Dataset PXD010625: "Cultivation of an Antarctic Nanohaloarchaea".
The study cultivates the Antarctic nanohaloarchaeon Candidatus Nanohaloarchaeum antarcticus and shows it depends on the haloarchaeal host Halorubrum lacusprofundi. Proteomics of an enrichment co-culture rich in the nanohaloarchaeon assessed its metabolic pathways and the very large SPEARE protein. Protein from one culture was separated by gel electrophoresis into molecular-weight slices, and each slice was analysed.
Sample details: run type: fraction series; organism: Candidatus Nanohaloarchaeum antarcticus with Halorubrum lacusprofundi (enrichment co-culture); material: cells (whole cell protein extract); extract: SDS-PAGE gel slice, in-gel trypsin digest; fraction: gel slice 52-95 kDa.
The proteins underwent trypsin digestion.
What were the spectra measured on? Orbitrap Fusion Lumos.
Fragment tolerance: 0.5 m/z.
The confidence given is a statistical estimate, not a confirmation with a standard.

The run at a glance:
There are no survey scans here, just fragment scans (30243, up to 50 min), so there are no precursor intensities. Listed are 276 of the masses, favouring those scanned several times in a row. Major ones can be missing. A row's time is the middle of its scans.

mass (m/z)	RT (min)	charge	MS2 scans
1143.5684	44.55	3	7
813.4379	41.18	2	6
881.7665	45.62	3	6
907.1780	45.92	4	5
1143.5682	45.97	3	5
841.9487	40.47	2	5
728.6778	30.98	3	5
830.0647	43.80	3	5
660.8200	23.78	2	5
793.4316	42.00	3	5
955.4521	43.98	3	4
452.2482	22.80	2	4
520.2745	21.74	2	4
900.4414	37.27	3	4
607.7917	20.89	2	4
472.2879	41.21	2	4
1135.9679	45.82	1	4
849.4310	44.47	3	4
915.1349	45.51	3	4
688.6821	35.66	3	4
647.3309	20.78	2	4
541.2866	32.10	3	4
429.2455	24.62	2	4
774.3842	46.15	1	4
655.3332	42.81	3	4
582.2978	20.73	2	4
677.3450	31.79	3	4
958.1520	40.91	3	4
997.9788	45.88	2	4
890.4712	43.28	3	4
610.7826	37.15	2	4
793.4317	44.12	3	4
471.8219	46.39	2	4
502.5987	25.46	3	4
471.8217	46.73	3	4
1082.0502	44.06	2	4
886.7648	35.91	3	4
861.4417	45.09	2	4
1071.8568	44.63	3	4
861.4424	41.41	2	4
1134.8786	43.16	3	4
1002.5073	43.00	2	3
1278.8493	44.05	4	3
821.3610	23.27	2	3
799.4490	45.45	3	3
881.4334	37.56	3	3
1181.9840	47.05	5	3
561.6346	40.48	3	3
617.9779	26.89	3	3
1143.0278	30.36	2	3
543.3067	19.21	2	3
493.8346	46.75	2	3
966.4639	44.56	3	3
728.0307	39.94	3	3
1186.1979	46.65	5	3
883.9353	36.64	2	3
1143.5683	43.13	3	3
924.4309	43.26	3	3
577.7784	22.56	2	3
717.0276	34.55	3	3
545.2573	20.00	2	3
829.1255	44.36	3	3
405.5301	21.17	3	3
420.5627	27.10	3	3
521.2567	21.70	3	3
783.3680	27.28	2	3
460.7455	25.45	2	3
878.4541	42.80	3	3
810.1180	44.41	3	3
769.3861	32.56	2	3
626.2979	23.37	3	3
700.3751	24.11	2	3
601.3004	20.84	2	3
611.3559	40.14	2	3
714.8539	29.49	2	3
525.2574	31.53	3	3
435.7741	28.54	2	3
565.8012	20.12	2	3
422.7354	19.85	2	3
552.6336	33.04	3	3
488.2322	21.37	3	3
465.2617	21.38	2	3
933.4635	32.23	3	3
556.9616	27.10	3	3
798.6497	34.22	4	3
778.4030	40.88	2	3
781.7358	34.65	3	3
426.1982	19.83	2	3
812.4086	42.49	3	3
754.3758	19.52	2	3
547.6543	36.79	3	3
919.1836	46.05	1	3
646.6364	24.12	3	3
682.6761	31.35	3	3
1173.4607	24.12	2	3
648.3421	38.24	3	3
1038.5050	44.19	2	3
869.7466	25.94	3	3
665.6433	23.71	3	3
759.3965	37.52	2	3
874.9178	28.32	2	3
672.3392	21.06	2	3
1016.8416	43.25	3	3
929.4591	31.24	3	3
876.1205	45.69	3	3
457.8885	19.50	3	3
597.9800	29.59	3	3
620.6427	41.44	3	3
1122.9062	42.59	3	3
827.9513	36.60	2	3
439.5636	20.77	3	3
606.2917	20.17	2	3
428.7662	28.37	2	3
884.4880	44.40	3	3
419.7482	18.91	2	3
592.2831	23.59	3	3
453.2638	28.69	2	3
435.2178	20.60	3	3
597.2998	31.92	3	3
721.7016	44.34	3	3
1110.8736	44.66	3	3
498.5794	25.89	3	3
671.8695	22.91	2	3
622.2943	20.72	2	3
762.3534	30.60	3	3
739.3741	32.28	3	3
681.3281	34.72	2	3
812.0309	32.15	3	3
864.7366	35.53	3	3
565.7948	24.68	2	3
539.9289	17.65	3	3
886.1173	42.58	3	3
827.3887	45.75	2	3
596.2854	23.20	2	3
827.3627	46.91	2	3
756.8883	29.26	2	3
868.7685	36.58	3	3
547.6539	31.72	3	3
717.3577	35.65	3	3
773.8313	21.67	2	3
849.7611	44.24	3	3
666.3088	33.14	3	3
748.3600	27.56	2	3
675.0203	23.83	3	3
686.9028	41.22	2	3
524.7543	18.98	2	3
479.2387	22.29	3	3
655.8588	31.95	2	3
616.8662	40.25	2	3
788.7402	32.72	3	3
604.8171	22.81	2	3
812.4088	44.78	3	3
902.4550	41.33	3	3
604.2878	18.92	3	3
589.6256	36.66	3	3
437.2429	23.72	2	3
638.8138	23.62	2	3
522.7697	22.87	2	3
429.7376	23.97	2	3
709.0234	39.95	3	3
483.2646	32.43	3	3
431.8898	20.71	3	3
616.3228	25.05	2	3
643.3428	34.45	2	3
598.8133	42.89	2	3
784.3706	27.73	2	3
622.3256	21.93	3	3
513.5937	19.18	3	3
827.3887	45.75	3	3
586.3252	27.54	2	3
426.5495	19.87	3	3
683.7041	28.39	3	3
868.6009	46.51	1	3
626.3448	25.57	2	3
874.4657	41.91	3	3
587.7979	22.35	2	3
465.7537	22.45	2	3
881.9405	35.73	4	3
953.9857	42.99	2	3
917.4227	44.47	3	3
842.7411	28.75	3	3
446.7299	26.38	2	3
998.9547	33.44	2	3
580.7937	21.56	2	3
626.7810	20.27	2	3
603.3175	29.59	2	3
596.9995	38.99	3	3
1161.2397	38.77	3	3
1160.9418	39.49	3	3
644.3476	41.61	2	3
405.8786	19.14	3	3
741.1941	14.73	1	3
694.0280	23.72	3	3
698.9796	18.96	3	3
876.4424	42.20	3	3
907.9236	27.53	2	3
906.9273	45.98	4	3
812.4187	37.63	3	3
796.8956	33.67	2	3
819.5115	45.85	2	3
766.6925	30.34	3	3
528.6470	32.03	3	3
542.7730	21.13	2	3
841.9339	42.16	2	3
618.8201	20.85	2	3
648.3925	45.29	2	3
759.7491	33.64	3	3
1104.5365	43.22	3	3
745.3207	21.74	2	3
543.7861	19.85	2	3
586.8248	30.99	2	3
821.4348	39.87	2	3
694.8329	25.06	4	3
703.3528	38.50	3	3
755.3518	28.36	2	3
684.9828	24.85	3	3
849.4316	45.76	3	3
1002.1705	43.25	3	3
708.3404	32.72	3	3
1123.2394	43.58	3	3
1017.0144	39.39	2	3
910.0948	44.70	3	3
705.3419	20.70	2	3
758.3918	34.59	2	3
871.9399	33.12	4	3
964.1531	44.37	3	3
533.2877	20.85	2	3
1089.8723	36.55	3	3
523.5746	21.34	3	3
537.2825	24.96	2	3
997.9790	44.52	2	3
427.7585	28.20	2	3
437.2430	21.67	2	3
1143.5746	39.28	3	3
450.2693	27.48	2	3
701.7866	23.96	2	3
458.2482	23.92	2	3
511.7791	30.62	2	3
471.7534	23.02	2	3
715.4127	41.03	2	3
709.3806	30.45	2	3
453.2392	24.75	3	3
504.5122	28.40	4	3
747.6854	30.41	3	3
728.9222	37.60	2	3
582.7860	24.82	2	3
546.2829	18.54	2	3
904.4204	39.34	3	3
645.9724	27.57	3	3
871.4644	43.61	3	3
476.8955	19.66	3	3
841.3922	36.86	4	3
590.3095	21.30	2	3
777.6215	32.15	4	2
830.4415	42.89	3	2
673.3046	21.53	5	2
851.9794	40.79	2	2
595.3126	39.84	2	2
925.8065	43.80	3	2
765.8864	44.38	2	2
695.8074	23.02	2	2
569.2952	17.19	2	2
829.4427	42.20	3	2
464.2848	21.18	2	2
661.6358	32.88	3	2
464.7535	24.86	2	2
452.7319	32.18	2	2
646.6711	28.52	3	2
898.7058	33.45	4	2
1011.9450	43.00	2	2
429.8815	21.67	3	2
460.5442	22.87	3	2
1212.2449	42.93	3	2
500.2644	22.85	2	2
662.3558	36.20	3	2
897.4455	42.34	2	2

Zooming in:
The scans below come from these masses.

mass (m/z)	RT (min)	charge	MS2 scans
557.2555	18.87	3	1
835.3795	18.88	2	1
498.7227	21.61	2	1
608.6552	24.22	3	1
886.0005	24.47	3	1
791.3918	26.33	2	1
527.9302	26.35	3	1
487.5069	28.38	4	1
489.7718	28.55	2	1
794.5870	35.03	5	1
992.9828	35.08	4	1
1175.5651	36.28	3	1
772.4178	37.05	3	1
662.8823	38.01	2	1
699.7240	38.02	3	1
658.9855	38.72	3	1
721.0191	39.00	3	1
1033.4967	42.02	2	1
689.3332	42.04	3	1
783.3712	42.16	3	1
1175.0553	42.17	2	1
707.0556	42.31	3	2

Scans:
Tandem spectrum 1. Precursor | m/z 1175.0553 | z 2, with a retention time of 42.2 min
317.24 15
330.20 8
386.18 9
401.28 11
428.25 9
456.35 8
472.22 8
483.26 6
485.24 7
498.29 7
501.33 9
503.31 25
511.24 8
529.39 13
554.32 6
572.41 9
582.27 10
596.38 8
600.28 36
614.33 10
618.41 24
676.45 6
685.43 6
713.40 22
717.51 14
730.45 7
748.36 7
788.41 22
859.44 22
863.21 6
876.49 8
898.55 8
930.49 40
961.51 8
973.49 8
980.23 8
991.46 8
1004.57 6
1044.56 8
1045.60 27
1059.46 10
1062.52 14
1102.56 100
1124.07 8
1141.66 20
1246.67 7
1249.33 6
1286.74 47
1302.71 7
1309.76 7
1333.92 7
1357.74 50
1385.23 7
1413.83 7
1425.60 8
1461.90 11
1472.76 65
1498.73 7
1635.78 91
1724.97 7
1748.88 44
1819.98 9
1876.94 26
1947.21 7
Proposed peptide: DVDAAGALYDAIAGDAAAVDADAAR selected as M+1
Assignment confidence: 0.99
Peak annotations:
1102.56  y12
1635.78  y17
1472.76  y16
1357.74  y15
1286.74  y14
1748.88  y18
930.49  y10
600.28  b7
1045.60  y11
1876.94  y20
503.31  y5
618.41  y6
788.41  y8
713.40  b8
859.44  y9
317.24  y3
1062.52  b11
717.51  y7
529.39  b6
401.28  b4
582.27  b7-H2O
572.41  a7
501.33  a6
1819.98  y19
991.46  b10
876.49  b9
1044.56  b11-H2O
973.49  b10-H2O
511.24  b6-H2O
472.22  b5
330.20  b3
1246.67  b13
485.24  y5-H2O
685.43  a8

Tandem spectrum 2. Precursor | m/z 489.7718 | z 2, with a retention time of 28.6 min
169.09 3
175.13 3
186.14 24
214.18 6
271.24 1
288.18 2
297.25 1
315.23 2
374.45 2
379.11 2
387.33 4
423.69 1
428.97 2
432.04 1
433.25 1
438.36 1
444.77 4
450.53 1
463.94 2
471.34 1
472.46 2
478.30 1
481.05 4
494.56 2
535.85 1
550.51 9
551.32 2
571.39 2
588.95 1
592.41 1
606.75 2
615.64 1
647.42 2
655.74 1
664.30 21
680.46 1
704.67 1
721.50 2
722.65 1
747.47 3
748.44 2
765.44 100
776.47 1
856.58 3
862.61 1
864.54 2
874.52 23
Proposed peptide: NVTNYVLR
Assignment confidence: 0.99
Peak annotations:
765.44  y6
186.14  a2
664.30  y5
550.51  y4
214.18  b2
387.33  y3
747.47  y6-H2O
175.13  y1
551.32  y4 isotope
864.54  y7
288.18  y2

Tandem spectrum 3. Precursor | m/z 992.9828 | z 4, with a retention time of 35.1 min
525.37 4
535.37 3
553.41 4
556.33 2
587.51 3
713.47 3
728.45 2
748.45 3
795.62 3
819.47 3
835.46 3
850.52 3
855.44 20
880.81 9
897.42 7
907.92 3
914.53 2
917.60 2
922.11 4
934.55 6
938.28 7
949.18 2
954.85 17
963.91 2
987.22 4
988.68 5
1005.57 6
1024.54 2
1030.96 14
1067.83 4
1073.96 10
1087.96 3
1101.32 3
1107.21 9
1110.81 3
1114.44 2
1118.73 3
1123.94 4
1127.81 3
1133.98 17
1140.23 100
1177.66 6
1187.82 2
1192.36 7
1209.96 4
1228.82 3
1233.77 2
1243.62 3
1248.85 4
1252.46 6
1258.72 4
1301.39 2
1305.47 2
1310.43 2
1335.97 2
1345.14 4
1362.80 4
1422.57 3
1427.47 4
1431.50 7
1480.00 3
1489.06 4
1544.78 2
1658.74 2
Proposed peptide: VGEGPLPTELDGDADEEALADDIREKGGEFGTVTGRPR
Assignment confidence: 0.90
Peak annotations:
954.85  b19 2+ or y27 3+
1133.98  y32-H2O 3+ or y32-NH3 3+
1030.96  y19 2+
1073.96  y30 3+
1107.21  y31 3+
880.81  y16 2+
1345.14  y25 2+
553.41  b6
535.37  b6-H2O
1187.82  y22 2+

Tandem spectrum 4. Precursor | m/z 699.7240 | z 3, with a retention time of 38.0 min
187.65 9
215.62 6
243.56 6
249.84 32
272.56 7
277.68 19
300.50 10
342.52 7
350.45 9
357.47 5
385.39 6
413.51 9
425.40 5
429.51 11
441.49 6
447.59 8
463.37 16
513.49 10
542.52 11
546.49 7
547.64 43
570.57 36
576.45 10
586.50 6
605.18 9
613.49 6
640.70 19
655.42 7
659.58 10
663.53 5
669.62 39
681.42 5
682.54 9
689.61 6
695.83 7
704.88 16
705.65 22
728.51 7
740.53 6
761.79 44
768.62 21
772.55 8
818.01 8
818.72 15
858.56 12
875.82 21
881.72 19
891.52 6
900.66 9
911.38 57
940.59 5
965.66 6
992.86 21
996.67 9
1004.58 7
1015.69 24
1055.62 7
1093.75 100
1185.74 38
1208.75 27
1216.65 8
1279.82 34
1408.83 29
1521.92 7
Proposed peptide: IYADLLEADPDLVVGPLRK
Assignment confidence: 0.99
Peak annotations:
1093.75  y10
911.38  y17 2+
761.79  y14 2+
547.64  y10 2+
669.62  y6
570.57  y5
1279.82  y12
1408.83  y13
1208.75  y11
768.62  y7
875.82  y16 2+
992.86  y18 2+
881.72  y8
640.70  y12 2+
704.88  y13 2+
463.37  b4
542.52  b10-H2O 2+
576.45  b5
513.49  y4
605.18  y11 2+
996.67  y9
818.01  y15 2+
1216.65  b11
1004.58  b9
1521.92  y14
689.61  b6
441.49  y8 2+

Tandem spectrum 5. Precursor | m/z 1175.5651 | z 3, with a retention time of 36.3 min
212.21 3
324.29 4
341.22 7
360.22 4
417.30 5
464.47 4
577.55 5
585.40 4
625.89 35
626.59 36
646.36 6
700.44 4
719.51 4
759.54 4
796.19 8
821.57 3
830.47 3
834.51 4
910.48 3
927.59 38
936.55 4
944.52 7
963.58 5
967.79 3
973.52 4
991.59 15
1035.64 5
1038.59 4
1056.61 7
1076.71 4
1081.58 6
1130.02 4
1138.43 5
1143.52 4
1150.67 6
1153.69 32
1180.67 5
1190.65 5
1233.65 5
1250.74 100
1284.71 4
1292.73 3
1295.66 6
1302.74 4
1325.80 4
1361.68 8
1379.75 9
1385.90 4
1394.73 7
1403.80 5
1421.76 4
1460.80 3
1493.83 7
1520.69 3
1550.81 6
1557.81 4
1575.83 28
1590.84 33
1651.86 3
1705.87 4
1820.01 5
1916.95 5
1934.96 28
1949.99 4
Proposed peptide: GPETGVVDVHPTLTGDPFDPNEPPEPAINDLER
Assignment confidence: 0.99
Peak annotations:
1250.74  y11
927.59  y8
625.89  y11 2+
1590.84  y14
1153.69  y10
1934.96  b19
1575.83  b16
991.59  b10
1379.75  y12
1361.68  y12-H2O
796.19  y14 2+
1493.83  y13
1056.61  y9
646.36  y5
1233.65  y11-NH3
1403.80  b14
577.55  y10 2+
1820.01  b18
963.58  a10
1916.95  b19-H2O
417.30  y3
1949.99  y17
1284.71  b13-H2O
1557.81  b16-H2O
464.47  y8 2+
1038.59  y9-H2O
1302.74  b13
759.54  y6
1705.87  y15
973.52  b10-H2O
1460.80  b15
830.47  y7

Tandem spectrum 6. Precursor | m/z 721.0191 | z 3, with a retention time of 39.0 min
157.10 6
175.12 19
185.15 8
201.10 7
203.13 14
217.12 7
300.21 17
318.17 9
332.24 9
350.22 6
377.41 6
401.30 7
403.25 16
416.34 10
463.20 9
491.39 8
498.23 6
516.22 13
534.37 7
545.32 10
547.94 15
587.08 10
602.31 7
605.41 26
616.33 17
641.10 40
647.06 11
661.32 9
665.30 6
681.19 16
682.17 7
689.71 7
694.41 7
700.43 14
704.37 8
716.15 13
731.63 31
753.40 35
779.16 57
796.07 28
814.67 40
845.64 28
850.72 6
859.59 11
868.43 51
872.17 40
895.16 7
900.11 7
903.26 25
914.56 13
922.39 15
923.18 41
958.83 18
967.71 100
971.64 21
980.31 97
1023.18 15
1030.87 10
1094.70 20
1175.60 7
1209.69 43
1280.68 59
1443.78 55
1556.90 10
Proposed peptide: TTDTDALYADLLDHAEAGLR
Assignment confidence: 0.99
Peak annotations:
980.31  y18 2+
1280.68  y12
779.16  y14 2+
1443.78  y13
868.43  y8
1209.69  y11
641.10  y12 2+
872.17  y16 2+
814.67  y15 2+
753.40  y7
605.41  y11 2+ or b6
1094.70  y10
175.12  y1
300.21  b3-H2O
616.33  y6
547.94  y10 2+
922.39  y17 2+
203.13  b2
516.22  b5-H2O
1030.87  y19 2+
416.34  y4
1556.90  y14
545.32  y5
318.17  b3
491.39  y9 2+
185.15  b2-H2O
900.11  b17-H2O 2+
401.30  b4-H2O
377.41  y7 2+
157.10  y1-H2O

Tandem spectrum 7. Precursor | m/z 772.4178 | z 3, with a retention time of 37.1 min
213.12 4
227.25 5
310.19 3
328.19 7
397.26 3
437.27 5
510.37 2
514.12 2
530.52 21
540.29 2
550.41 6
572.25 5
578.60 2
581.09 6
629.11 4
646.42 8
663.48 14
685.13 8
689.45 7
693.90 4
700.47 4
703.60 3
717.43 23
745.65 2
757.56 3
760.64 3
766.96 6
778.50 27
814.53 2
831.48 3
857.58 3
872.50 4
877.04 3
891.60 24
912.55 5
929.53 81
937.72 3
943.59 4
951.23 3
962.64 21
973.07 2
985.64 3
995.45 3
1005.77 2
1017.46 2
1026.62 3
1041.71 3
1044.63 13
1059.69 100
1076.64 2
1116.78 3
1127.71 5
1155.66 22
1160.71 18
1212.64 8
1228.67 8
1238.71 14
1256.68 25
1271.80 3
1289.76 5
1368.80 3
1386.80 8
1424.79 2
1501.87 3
Proposed peptide: YRVLNAPDPETPAIDLIYVR
Assignment confidence: 0.99
Peak annotations:
1059.69  y9
929.53  b8
778.50  y6
1256.68  b11
891.60  y7
717.43  b6
1155.66  b10
962.64  y8
530.52  y9 2+
1160.71  y10
1238.71  b11-H2O
663.48  y5
1386.80  y12
646.42  b5
689.45  a6
581.09  y10 2+
550.41  y4
437.27  y3
912.55  b8-NH3
1289.76  y11
693.90  y12 2+
629.11  b11 2+
700.47  b6-NH3
1026.62  b9
1041.71  y9-H2O
1271.80  y11-H2O
1501.87  y13
1368.80  y12-H2O
1424.79  b13
814.53  b7
1076.64  y19 2+

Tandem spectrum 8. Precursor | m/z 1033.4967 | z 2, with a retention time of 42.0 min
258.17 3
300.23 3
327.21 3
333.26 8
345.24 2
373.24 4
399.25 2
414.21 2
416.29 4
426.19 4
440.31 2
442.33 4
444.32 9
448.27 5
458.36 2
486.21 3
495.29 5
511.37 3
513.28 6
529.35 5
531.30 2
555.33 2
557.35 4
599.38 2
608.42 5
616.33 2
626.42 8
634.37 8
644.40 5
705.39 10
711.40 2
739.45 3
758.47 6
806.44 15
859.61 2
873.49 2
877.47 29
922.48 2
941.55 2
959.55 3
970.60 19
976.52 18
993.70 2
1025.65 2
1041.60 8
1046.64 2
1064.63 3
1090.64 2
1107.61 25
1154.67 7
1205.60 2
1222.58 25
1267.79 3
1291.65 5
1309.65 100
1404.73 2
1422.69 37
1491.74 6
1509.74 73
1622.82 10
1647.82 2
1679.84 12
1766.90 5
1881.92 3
Proposed peptide: no peptide assigned

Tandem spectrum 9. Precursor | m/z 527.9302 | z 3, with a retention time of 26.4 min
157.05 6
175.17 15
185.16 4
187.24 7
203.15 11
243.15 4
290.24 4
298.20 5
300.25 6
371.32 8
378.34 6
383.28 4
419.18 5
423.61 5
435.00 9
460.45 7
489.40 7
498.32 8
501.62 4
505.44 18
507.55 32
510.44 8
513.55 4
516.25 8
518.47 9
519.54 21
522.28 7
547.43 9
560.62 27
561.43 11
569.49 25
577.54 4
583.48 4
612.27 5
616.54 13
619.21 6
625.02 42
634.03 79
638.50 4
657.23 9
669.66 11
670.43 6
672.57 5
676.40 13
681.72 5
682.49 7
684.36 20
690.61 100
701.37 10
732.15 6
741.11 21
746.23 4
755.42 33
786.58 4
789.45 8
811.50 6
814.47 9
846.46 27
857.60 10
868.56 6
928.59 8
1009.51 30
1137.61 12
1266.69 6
Proposed peptide: TTIEQYGLEKEDR
Assignment confidence: 0.99
Peak annotations:
690.61  y11 2+
634.03  y10 2+
625.02  y10-H2O 2+
1009.51  y8
846.46  y7
569.49  y9 2+
741.11  y12 2+
505.44  y8 2+
175.17  y1
676.40  y5
1137.61  y9
203.15  b2
547.43  y4
518.47  b9 2+
789.45  y6
1266.69  y10
157.05  y1-H2O
419.18  y3
298.20  b3-H2O
185.16  b2-H2O
290.24  y2

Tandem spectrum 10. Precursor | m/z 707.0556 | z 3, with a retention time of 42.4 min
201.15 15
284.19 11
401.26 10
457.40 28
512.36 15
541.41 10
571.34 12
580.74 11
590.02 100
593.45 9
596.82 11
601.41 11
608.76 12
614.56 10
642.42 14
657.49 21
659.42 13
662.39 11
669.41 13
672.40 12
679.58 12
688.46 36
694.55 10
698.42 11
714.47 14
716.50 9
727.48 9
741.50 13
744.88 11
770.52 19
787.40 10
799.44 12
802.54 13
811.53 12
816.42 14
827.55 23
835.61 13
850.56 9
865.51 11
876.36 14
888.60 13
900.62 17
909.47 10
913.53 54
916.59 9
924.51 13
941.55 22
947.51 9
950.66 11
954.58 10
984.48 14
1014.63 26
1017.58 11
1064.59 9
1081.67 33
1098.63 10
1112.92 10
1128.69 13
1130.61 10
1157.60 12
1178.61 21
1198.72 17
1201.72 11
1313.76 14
Proposed peptide: GPFDALLLNPPAPQTADLLR
Assignment confidence: 0.99
Peak annotations:
590.02  y11 2+
913.53  y8
688.46  y6
1081.67  y10
457.40  y8 2+
827.55  b8
941.55  b9
1178.61  y11
984.48  y9
816.42  y7
714.47  b7
924.51  b9-NH3
802.54  b16 2+
799.44  y7-NH3 or a8
601.41  b6
284.19  b3-H2O
541.41  y10 2+
401.26  y3
909.47  y17 2+
716.50  b14 2+
916.59  b18 2+

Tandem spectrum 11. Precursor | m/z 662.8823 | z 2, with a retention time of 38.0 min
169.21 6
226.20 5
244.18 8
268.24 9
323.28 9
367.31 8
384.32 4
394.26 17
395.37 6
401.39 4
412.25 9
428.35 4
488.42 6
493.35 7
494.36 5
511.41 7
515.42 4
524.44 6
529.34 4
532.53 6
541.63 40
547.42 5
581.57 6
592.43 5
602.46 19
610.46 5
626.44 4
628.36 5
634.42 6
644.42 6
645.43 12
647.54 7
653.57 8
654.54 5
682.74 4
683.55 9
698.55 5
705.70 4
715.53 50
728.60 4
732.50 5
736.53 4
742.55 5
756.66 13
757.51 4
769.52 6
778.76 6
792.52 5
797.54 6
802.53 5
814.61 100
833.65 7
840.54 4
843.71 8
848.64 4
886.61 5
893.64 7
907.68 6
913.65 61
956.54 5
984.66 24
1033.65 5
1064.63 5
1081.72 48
Proposed peptide: ENPAVVINSLIR
Assignment confidence: 0.99
Peak annotations:
814.61  y7
913.65  y8
715.53  y6
1081.72  y10
541.63  y10 2+
984.66  y9
602.46  y5
394.26  b4-H2O
412.25  b4
323.28  b3-H2O
244.18  b2
493.35  b5-H2O
511.41  b5
488.42  y4
797.54  y7-NH3
610.46  b6
698.55  y6-NH3
592.43  b6-H2O
226.20  b2-H2O
401.39  y3

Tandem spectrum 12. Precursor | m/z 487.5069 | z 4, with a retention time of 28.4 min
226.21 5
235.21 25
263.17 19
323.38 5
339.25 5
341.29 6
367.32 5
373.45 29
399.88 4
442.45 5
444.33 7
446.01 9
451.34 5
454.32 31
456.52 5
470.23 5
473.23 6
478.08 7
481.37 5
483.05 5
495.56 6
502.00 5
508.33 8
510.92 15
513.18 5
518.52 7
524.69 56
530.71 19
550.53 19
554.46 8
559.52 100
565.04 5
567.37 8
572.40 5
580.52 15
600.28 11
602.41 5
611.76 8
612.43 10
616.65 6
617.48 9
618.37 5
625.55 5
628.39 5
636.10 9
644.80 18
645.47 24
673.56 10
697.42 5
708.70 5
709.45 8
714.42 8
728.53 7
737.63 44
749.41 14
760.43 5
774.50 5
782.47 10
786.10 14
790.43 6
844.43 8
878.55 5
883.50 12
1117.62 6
Proposed peptide: YVLPGAIDPHTHHGIYR selected as M+1
Assignment confidence: 0.99
Peak annotations:
559.52  y9 2+
524.69  y14 3+
737.63  y13 2+
373.45  y9 3+
235.21  a2
645.47  y5
550.53  y9-H2O 2+
263.17  b2
510.92  y8 2+
786.10  y14 2+
883.50  y7
673.56  y11 2+
782.47  y6
508.33  y4
714.42  b7
1117.62  y9
473.23  b4
451.34  y3
628.39  y5-NH3
226.21  y3 2+

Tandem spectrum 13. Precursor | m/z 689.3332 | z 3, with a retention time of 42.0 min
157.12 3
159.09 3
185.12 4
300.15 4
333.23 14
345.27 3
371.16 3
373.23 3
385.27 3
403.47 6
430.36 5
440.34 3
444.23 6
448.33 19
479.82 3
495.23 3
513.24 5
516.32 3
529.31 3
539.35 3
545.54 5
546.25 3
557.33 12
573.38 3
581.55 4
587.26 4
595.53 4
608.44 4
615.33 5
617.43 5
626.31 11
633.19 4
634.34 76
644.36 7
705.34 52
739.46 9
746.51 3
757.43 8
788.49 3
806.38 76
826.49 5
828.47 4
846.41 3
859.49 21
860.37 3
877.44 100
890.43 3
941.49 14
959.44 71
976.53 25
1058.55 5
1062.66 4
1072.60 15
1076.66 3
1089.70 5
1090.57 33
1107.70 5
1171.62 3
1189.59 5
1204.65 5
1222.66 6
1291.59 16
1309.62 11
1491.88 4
Proposed peptide: none found

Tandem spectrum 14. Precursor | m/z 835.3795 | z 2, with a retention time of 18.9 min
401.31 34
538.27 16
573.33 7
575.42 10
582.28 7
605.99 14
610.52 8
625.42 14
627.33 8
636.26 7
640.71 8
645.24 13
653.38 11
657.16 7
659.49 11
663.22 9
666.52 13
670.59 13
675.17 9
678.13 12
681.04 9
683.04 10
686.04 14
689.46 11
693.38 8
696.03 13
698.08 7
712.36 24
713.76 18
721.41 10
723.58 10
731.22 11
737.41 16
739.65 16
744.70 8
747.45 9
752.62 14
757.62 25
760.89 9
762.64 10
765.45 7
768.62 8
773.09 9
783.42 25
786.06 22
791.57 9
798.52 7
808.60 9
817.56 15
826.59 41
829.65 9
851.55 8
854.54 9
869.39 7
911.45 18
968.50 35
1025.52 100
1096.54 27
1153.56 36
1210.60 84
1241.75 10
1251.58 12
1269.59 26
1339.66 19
Proposed peptide: VGSSEGGAGGGAASSHPER
Assignment confidence: 0.99
Peak annotations:
1025.52  y11
1210.60  y14
826.59  p-H2O 2+
1153.56  y13
968.50  y10
401.31  y3
1096.54  y12
1269.59  b16
783.42  y7
757.62  y17 2+
712.36  y6
786.06  y18 2+
1339.66  y15
911.45  y9
538.27  y4
605.99  y14 2+
625.42  y5
645.24  b8
670.59  y15 2+
1251.58  b16-H2O
854.54  y8
627.33  b8-H2O
798.52  b11-H2O
765.45  y7-H2O
869.39  b12-H2O

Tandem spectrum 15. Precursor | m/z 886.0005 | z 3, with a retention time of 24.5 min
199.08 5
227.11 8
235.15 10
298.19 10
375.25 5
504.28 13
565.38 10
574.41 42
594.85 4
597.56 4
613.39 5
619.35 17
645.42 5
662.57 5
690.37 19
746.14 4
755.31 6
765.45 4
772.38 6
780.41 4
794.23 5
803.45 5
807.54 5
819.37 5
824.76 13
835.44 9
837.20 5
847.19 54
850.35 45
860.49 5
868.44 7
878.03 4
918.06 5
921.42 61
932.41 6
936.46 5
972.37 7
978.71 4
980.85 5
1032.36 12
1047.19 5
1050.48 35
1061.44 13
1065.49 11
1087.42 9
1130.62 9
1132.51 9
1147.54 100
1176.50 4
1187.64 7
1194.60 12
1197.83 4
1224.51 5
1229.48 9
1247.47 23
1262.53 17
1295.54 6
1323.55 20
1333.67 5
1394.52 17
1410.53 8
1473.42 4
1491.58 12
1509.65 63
Proposed peptide: VYC[Carbamidomethyl]DC[Carbamidomethyl]HTEEEADPEAC[Carbamidomethyl]ADEAER
Assignment confidence: 0.99
Peak annotations:
1147.54  y10
1509.65  b12
921.42  y8
847.19  y21-H2O 3+
850.35  y7
574.41  y10 2+
1050.48  y9
1323.55  b10
690.37  y6
619.35  y5
1262.53  y11
1394.52  b11
504.28  y4
1194.60  b9
1491.58  b12-H2O
1065.49  b8
235.15  a2
835.44  b6
1132.51  b19-H2O 2+
868.44  b14 2+
1295.54  a10
755.31  b12 2+
1333.67  y12
936.46  b7
375.25  y3
1176.50  b9-H2O

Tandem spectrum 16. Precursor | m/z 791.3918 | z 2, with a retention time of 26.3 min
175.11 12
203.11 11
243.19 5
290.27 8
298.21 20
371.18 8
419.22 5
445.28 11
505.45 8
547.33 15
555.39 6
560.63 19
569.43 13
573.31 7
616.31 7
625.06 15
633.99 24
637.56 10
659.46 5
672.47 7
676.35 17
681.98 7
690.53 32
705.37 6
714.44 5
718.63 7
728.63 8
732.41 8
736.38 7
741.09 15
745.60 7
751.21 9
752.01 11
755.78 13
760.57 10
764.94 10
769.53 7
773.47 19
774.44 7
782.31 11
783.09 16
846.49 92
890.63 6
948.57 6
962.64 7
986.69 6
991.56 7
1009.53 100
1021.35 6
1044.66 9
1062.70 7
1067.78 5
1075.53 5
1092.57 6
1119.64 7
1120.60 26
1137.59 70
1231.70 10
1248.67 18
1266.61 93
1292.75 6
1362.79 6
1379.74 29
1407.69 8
The same neutral mass as scan 9, at another charge and at about the same time. Recurring here: that scan's y8, y8 2+, y9, y9 2+, y10, y10 2+, y11 2+ and y12 2+.
Proposed peptide: TTIEQYGLEKEDR
Assignment confidence: 0.99
Peak annotations:
1009.53  y8
1266.61  y10
846.49  y7
1137.59  y9
690.53  y11 2+
1379.74  y11
1120.60  y9-NH3
633.99  y10 2+
298.21  b3-H2O
1248.67  y10-H2O
676.35  y5
625.06  y10-H2O 2+
547.33  y4
741.09  y12 2+
569.43  y9 2+
175.11  y1 or a2
782.31  p-H2O 2+
203.11  b2
445.28  b4
505.45  y8 2+
1407.69  b12
290.27  y2
573.31  b5
1119.64  y9-H2O
991.56  y8-H2O
736.38  b6
1362.79  y11-NH3
555.39  b5-H2O
1292.75  b11
419.22  y3
659.46  y5-NH3

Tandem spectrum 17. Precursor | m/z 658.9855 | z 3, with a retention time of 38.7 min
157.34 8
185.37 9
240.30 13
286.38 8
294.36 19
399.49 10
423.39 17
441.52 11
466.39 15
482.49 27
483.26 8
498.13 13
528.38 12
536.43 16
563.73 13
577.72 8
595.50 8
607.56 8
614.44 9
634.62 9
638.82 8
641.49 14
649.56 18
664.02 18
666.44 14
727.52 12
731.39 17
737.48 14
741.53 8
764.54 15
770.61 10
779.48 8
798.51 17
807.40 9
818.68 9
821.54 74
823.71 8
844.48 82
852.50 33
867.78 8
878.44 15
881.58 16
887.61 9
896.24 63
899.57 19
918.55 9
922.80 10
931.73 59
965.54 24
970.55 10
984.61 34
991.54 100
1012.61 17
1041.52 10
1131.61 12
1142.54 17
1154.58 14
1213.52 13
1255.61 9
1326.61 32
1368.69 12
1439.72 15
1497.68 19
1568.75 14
Proposed peptide: LAGDRDTDFYGDLLEKF
Assignment confidence: 0.99
Peak annotations:
991.54  b9
844.48  b8
821.54  y7
896.24  y15 2+
931.73  y16 2+
984.61  y8
1326.61  b12
294.36  y2
649.56  y5
664.02  b12 2+
423.39  y3
536.43  y4
764.54  y6
1439.72  b13
1154.58  b10
1131.61  y9
185.37  b2
577.72  b10 2+
157.34  a2
867.78  y14 2+

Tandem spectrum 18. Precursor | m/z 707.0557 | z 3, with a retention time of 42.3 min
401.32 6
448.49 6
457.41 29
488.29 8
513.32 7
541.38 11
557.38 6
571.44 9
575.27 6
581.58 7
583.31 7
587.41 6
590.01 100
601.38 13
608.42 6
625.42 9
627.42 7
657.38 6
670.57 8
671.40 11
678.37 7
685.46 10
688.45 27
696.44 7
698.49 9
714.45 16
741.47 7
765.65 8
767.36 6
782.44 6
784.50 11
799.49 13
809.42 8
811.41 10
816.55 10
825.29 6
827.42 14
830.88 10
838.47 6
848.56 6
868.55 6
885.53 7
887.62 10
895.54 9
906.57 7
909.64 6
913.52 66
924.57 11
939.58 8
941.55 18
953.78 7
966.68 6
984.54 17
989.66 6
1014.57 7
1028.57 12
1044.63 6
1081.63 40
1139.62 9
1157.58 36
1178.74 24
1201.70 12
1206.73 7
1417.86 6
The same precursor as scan 10 and at about the same time. The peaks in common include scan 10's y8, y8 2+, y9, y10, y10 2+, y11, y11 2+ and y17 2+.
Proposed peptide: GPFDALLLNPPAPQTADLLR
Assignment confidence: 0.99
Peak annotations:
590.01  y11 2+
913.52  y8
1081.63  y10
457.41  y8 2+
688.45  y6
1178.74  y11
941.55  b9
984.54  y9
714.45  b7
827.42  b8
799.49  y7-NH3 or a8
601.38  b6
541.38  y10 2+
671.40  y6-NH3
924.57  b9-NH3
816.55  y7 or y15 2+
895.54  y8-H2O
488.29  b5
809.42  b8-H2O
583.31  b6-H2O
1206.73  b12
696.44  b7-H2O
401.32  y3
909.64  y17 2+
587.41  y5

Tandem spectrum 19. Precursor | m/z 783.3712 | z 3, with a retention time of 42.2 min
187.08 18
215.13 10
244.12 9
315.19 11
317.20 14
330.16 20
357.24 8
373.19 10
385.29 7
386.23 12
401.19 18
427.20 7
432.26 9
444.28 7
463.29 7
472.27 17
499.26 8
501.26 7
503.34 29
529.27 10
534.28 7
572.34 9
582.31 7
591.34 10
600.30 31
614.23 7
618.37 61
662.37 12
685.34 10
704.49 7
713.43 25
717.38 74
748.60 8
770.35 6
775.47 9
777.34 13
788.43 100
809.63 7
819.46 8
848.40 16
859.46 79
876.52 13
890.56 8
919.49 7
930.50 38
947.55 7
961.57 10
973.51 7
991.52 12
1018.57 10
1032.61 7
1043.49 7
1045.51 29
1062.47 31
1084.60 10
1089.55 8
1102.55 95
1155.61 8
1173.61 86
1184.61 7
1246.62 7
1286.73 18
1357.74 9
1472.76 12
Proposed peptide: DVDAAGALYDAIAGDAAAVDADAAR
Assignment confidence: 0.99
Peak annotations:
788.43  y8
1102.55  y12
1173.61  y13
859.46  y9
717.38  y7
618.37  y6
930.50  y10
1062.47  b11
600.30  b7
1045.51  y11
503.34  y5
713.43  b8
330.16  b3
1286.73  y14
401.19  b4
187.08  a2
472.27  b5
848.40  a9
317.20  y3
876.52  b9
991.52  b10
1472.76  y16
215.13  b2
529.27  b6
685.34  a8
373.19  a4
1357.74  y15
432.26  y4
572.34  a7
357.24  b8 2+
1155.61  y13-H2O
444.28  a5
501.26  a6
973.51  b10-H2O
582.31  b7-H2O
1246.62  b13
809.63  y17-H2O 2+
770.35  y8-H2O

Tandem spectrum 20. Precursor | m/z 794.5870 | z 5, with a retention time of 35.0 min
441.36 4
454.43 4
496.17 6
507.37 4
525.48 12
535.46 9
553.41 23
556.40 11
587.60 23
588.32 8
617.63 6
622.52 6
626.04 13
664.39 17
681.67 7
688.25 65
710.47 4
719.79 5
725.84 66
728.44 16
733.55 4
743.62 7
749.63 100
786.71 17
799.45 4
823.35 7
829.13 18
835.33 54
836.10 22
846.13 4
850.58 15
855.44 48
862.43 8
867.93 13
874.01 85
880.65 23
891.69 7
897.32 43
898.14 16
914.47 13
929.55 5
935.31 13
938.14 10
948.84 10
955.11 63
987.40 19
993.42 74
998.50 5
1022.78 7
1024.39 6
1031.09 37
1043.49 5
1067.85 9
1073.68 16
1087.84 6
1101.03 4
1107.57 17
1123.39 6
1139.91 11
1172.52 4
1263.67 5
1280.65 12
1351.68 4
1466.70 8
Same neutral mass as scan 3, at another charge and at about the same time. The peaks in common include that scan's b6, y19 2+, y30 3+ and y31 3+.
Proposed peptide: VGEGPLPTELDGDADEEALADDIREKGGEFGTVTGRPR
Assignment confidence: 0.99
Peak annotations:
725.84  y20 3+
955.11  b19 2+
835.33  y23 3+
897.32  y25 3+
1031.09  y19 2+
553.41  b6
880.65  b9
786.71  y7
1107.57  y31 3+
1073.68  y30 3+
525.48  a6
1280.65  b13
1139.91  y32 3+
938.14  y17 2+
535.46  b6-H2O
862.43  b9-H2O
1466.70  b15
681.67  y13 2+
617.63  y12 2+
496.17  y9 2+
1087.84  y20 2+
1123.39  y21 2+
622.52  a7
1351.68  b14
733.55  b8-H2O

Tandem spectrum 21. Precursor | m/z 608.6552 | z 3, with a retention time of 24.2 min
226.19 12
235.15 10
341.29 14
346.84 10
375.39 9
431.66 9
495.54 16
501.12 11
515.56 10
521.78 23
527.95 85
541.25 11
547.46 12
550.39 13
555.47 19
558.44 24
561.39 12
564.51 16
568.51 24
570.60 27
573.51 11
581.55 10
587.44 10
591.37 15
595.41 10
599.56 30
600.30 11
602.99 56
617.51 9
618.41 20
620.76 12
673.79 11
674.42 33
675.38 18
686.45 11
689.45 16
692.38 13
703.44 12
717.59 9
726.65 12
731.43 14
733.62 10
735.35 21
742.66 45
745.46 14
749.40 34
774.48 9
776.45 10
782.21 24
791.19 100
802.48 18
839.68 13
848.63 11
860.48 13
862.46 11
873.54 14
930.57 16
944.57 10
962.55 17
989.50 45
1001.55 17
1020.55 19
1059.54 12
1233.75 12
Proposed peptide: DKPHINVGTIGHVDHGK
Assignment confidence: 0.99
Peak annotations:
791.19  y15 2+
527.95  y15 3+
602.99  p-H2O 3+
742.66  y14 2+ or b14 2+
749.40  y7
570.60  y16 3+
1020.55  y10
555.47  y5
962.55  b9
495.54  y14 3+ or b14 3+
591.37  b5
341.29  y3 or b3
731.43  y7-H2O
839.68  b16 2+
692.38  y6
1233.75  y12
226.19  b2-H2O
862.46  y8
673.79  y13 2+
541.25  b15 3+
733.62  b14-H2O 2+ or y14-H2O 2+
944.57  b9-H2O
346.84  y6 2+
375.39  y7 2+
431.66  y8 2+ or b8 2+
617.51  y12 2+

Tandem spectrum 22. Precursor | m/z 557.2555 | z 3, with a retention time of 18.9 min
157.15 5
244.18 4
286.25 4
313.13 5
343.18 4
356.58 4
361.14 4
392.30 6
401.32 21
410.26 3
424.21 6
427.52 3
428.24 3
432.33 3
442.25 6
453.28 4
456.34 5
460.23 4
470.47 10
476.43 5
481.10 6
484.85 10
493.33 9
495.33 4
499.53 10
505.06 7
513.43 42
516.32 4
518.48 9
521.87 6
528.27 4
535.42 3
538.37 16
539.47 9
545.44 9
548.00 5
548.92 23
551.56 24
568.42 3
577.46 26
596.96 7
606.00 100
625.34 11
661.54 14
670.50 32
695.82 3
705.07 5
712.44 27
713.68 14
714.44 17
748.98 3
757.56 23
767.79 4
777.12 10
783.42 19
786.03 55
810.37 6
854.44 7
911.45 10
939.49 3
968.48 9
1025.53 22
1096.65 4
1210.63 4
The same neutral mass as scan 14, at another charge and at about the same time. Recurring here: that scan's y10, y11, y12, y14, y14 2+, y15 2+, y17 2+ and y18 2+.
Proposed peptide: VGSSEGGAGGGAASSHPER
Assignment confidence: 0.99
Peak annotations:
606.00  y14 2+
786.03  y18 2+
513.43  y11 2+
670.50  y15 2+
712.44  y6
577.46  y13 2+
551.56  p-H2O 3+
548.92  y12 2+
757.56  y17 2+
1025.53  y11
401.32  y3
783.42  y7
538.37  y4
661.54  y15-H2O 2+
625.34  y5
484.85  y10 2+
911.45  y9
777.12  y18-H2O 2+
968.48  y10
854.44  y8
596.96  y14-H2O 2+
392.30  y7 2+
442.25  b5-H2O
456.34  y9 2+
1210.63  y14
286.25  y2-H2O
460.23  b5
244.18  b3
1096.65  y12
568.42  y13-H2O 2+

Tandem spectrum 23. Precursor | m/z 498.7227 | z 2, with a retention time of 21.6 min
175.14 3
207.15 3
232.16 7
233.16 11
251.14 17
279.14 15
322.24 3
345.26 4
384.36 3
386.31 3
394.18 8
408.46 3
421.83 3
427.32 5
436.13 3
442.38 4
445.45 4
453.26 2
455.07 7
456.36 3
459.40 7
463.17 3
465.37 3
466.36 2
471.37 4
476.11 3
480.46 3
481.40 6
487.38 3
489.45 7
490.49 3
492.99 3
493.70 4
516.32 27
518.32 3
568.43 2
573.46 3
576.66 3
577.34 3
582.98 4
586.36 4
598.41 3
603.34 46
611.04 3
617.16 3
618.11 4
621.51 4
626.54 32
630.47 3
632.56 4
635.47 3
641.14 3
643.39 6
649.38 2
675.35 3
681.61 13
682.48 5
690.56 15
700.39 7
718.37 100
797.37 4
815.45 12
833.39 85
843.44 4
Proposed peptide: YDDSGNIGR
Assignment confidence: 0.99
Peak annotations:
718.37  y7
833.39  y8
603.34  y6
516.32  y5
251.14  a2
279.14  b2
815.45  y8-H2O
394.18  b3
232.16  y2
700.39  y7-H2O
586.36  y6-NH3
345.26  y3
463.17  b4-H2O
175.14  y1

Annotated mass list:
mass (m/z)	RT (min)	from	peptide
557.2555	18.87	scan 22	VGSSEGGAGGGAASSHPER
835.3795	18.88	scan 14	VGSSEGGAGGGAASSHPER
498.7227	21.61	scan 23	YDDSGNIGR
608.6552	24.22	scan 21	DKPHINVGTIGHVDHGK
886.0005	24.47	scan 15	VYC[Carbamidomethyl]DC[Carbamidomethyl]HTEEEADPEAC[Carbamidomethyl]ADEAER
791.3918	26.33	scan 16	TTIEQYGLEKEDR
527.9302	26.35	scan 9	TTIEQYGLEKEDR
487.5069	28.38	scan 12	YVLPGAIDPHTHHGIYR selected as M+1
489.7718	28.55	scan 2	NVTNYVLR
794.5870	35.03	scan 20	VGEGPLPTELDGDADEEALADDIREKGGEFGTVTGRPR
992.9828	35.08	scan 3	VGEGPLPTELDGDADEEALADDIREKGGEFGTVTGRPR
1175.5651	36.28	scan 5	GPETGVVDVHPTLTGDPFDPNEPPEPAINDLER
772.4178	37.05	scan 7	YRVLNAPDPETPAIDLIYVR
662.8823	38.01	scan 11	ENPAVVINSLIR
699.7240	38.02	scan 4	IYADLLEADPDLVVGPLRK
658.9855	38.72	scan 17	LAGDRDTDFYGDLLEKF
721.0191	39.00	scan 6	TTDTDALYADLLDHAEAGLR
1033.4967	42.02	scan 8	not assigned
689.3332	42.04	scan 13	not assigned
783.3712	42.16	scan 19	DVDAAGALYDAIAGDAAAVDADAAR
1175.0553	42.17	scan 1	DVDAAGALYDAIAGDAAAVDADAAR selected as M+1
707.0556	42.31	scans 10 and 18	GPFDALLLNPPAPQTADLLR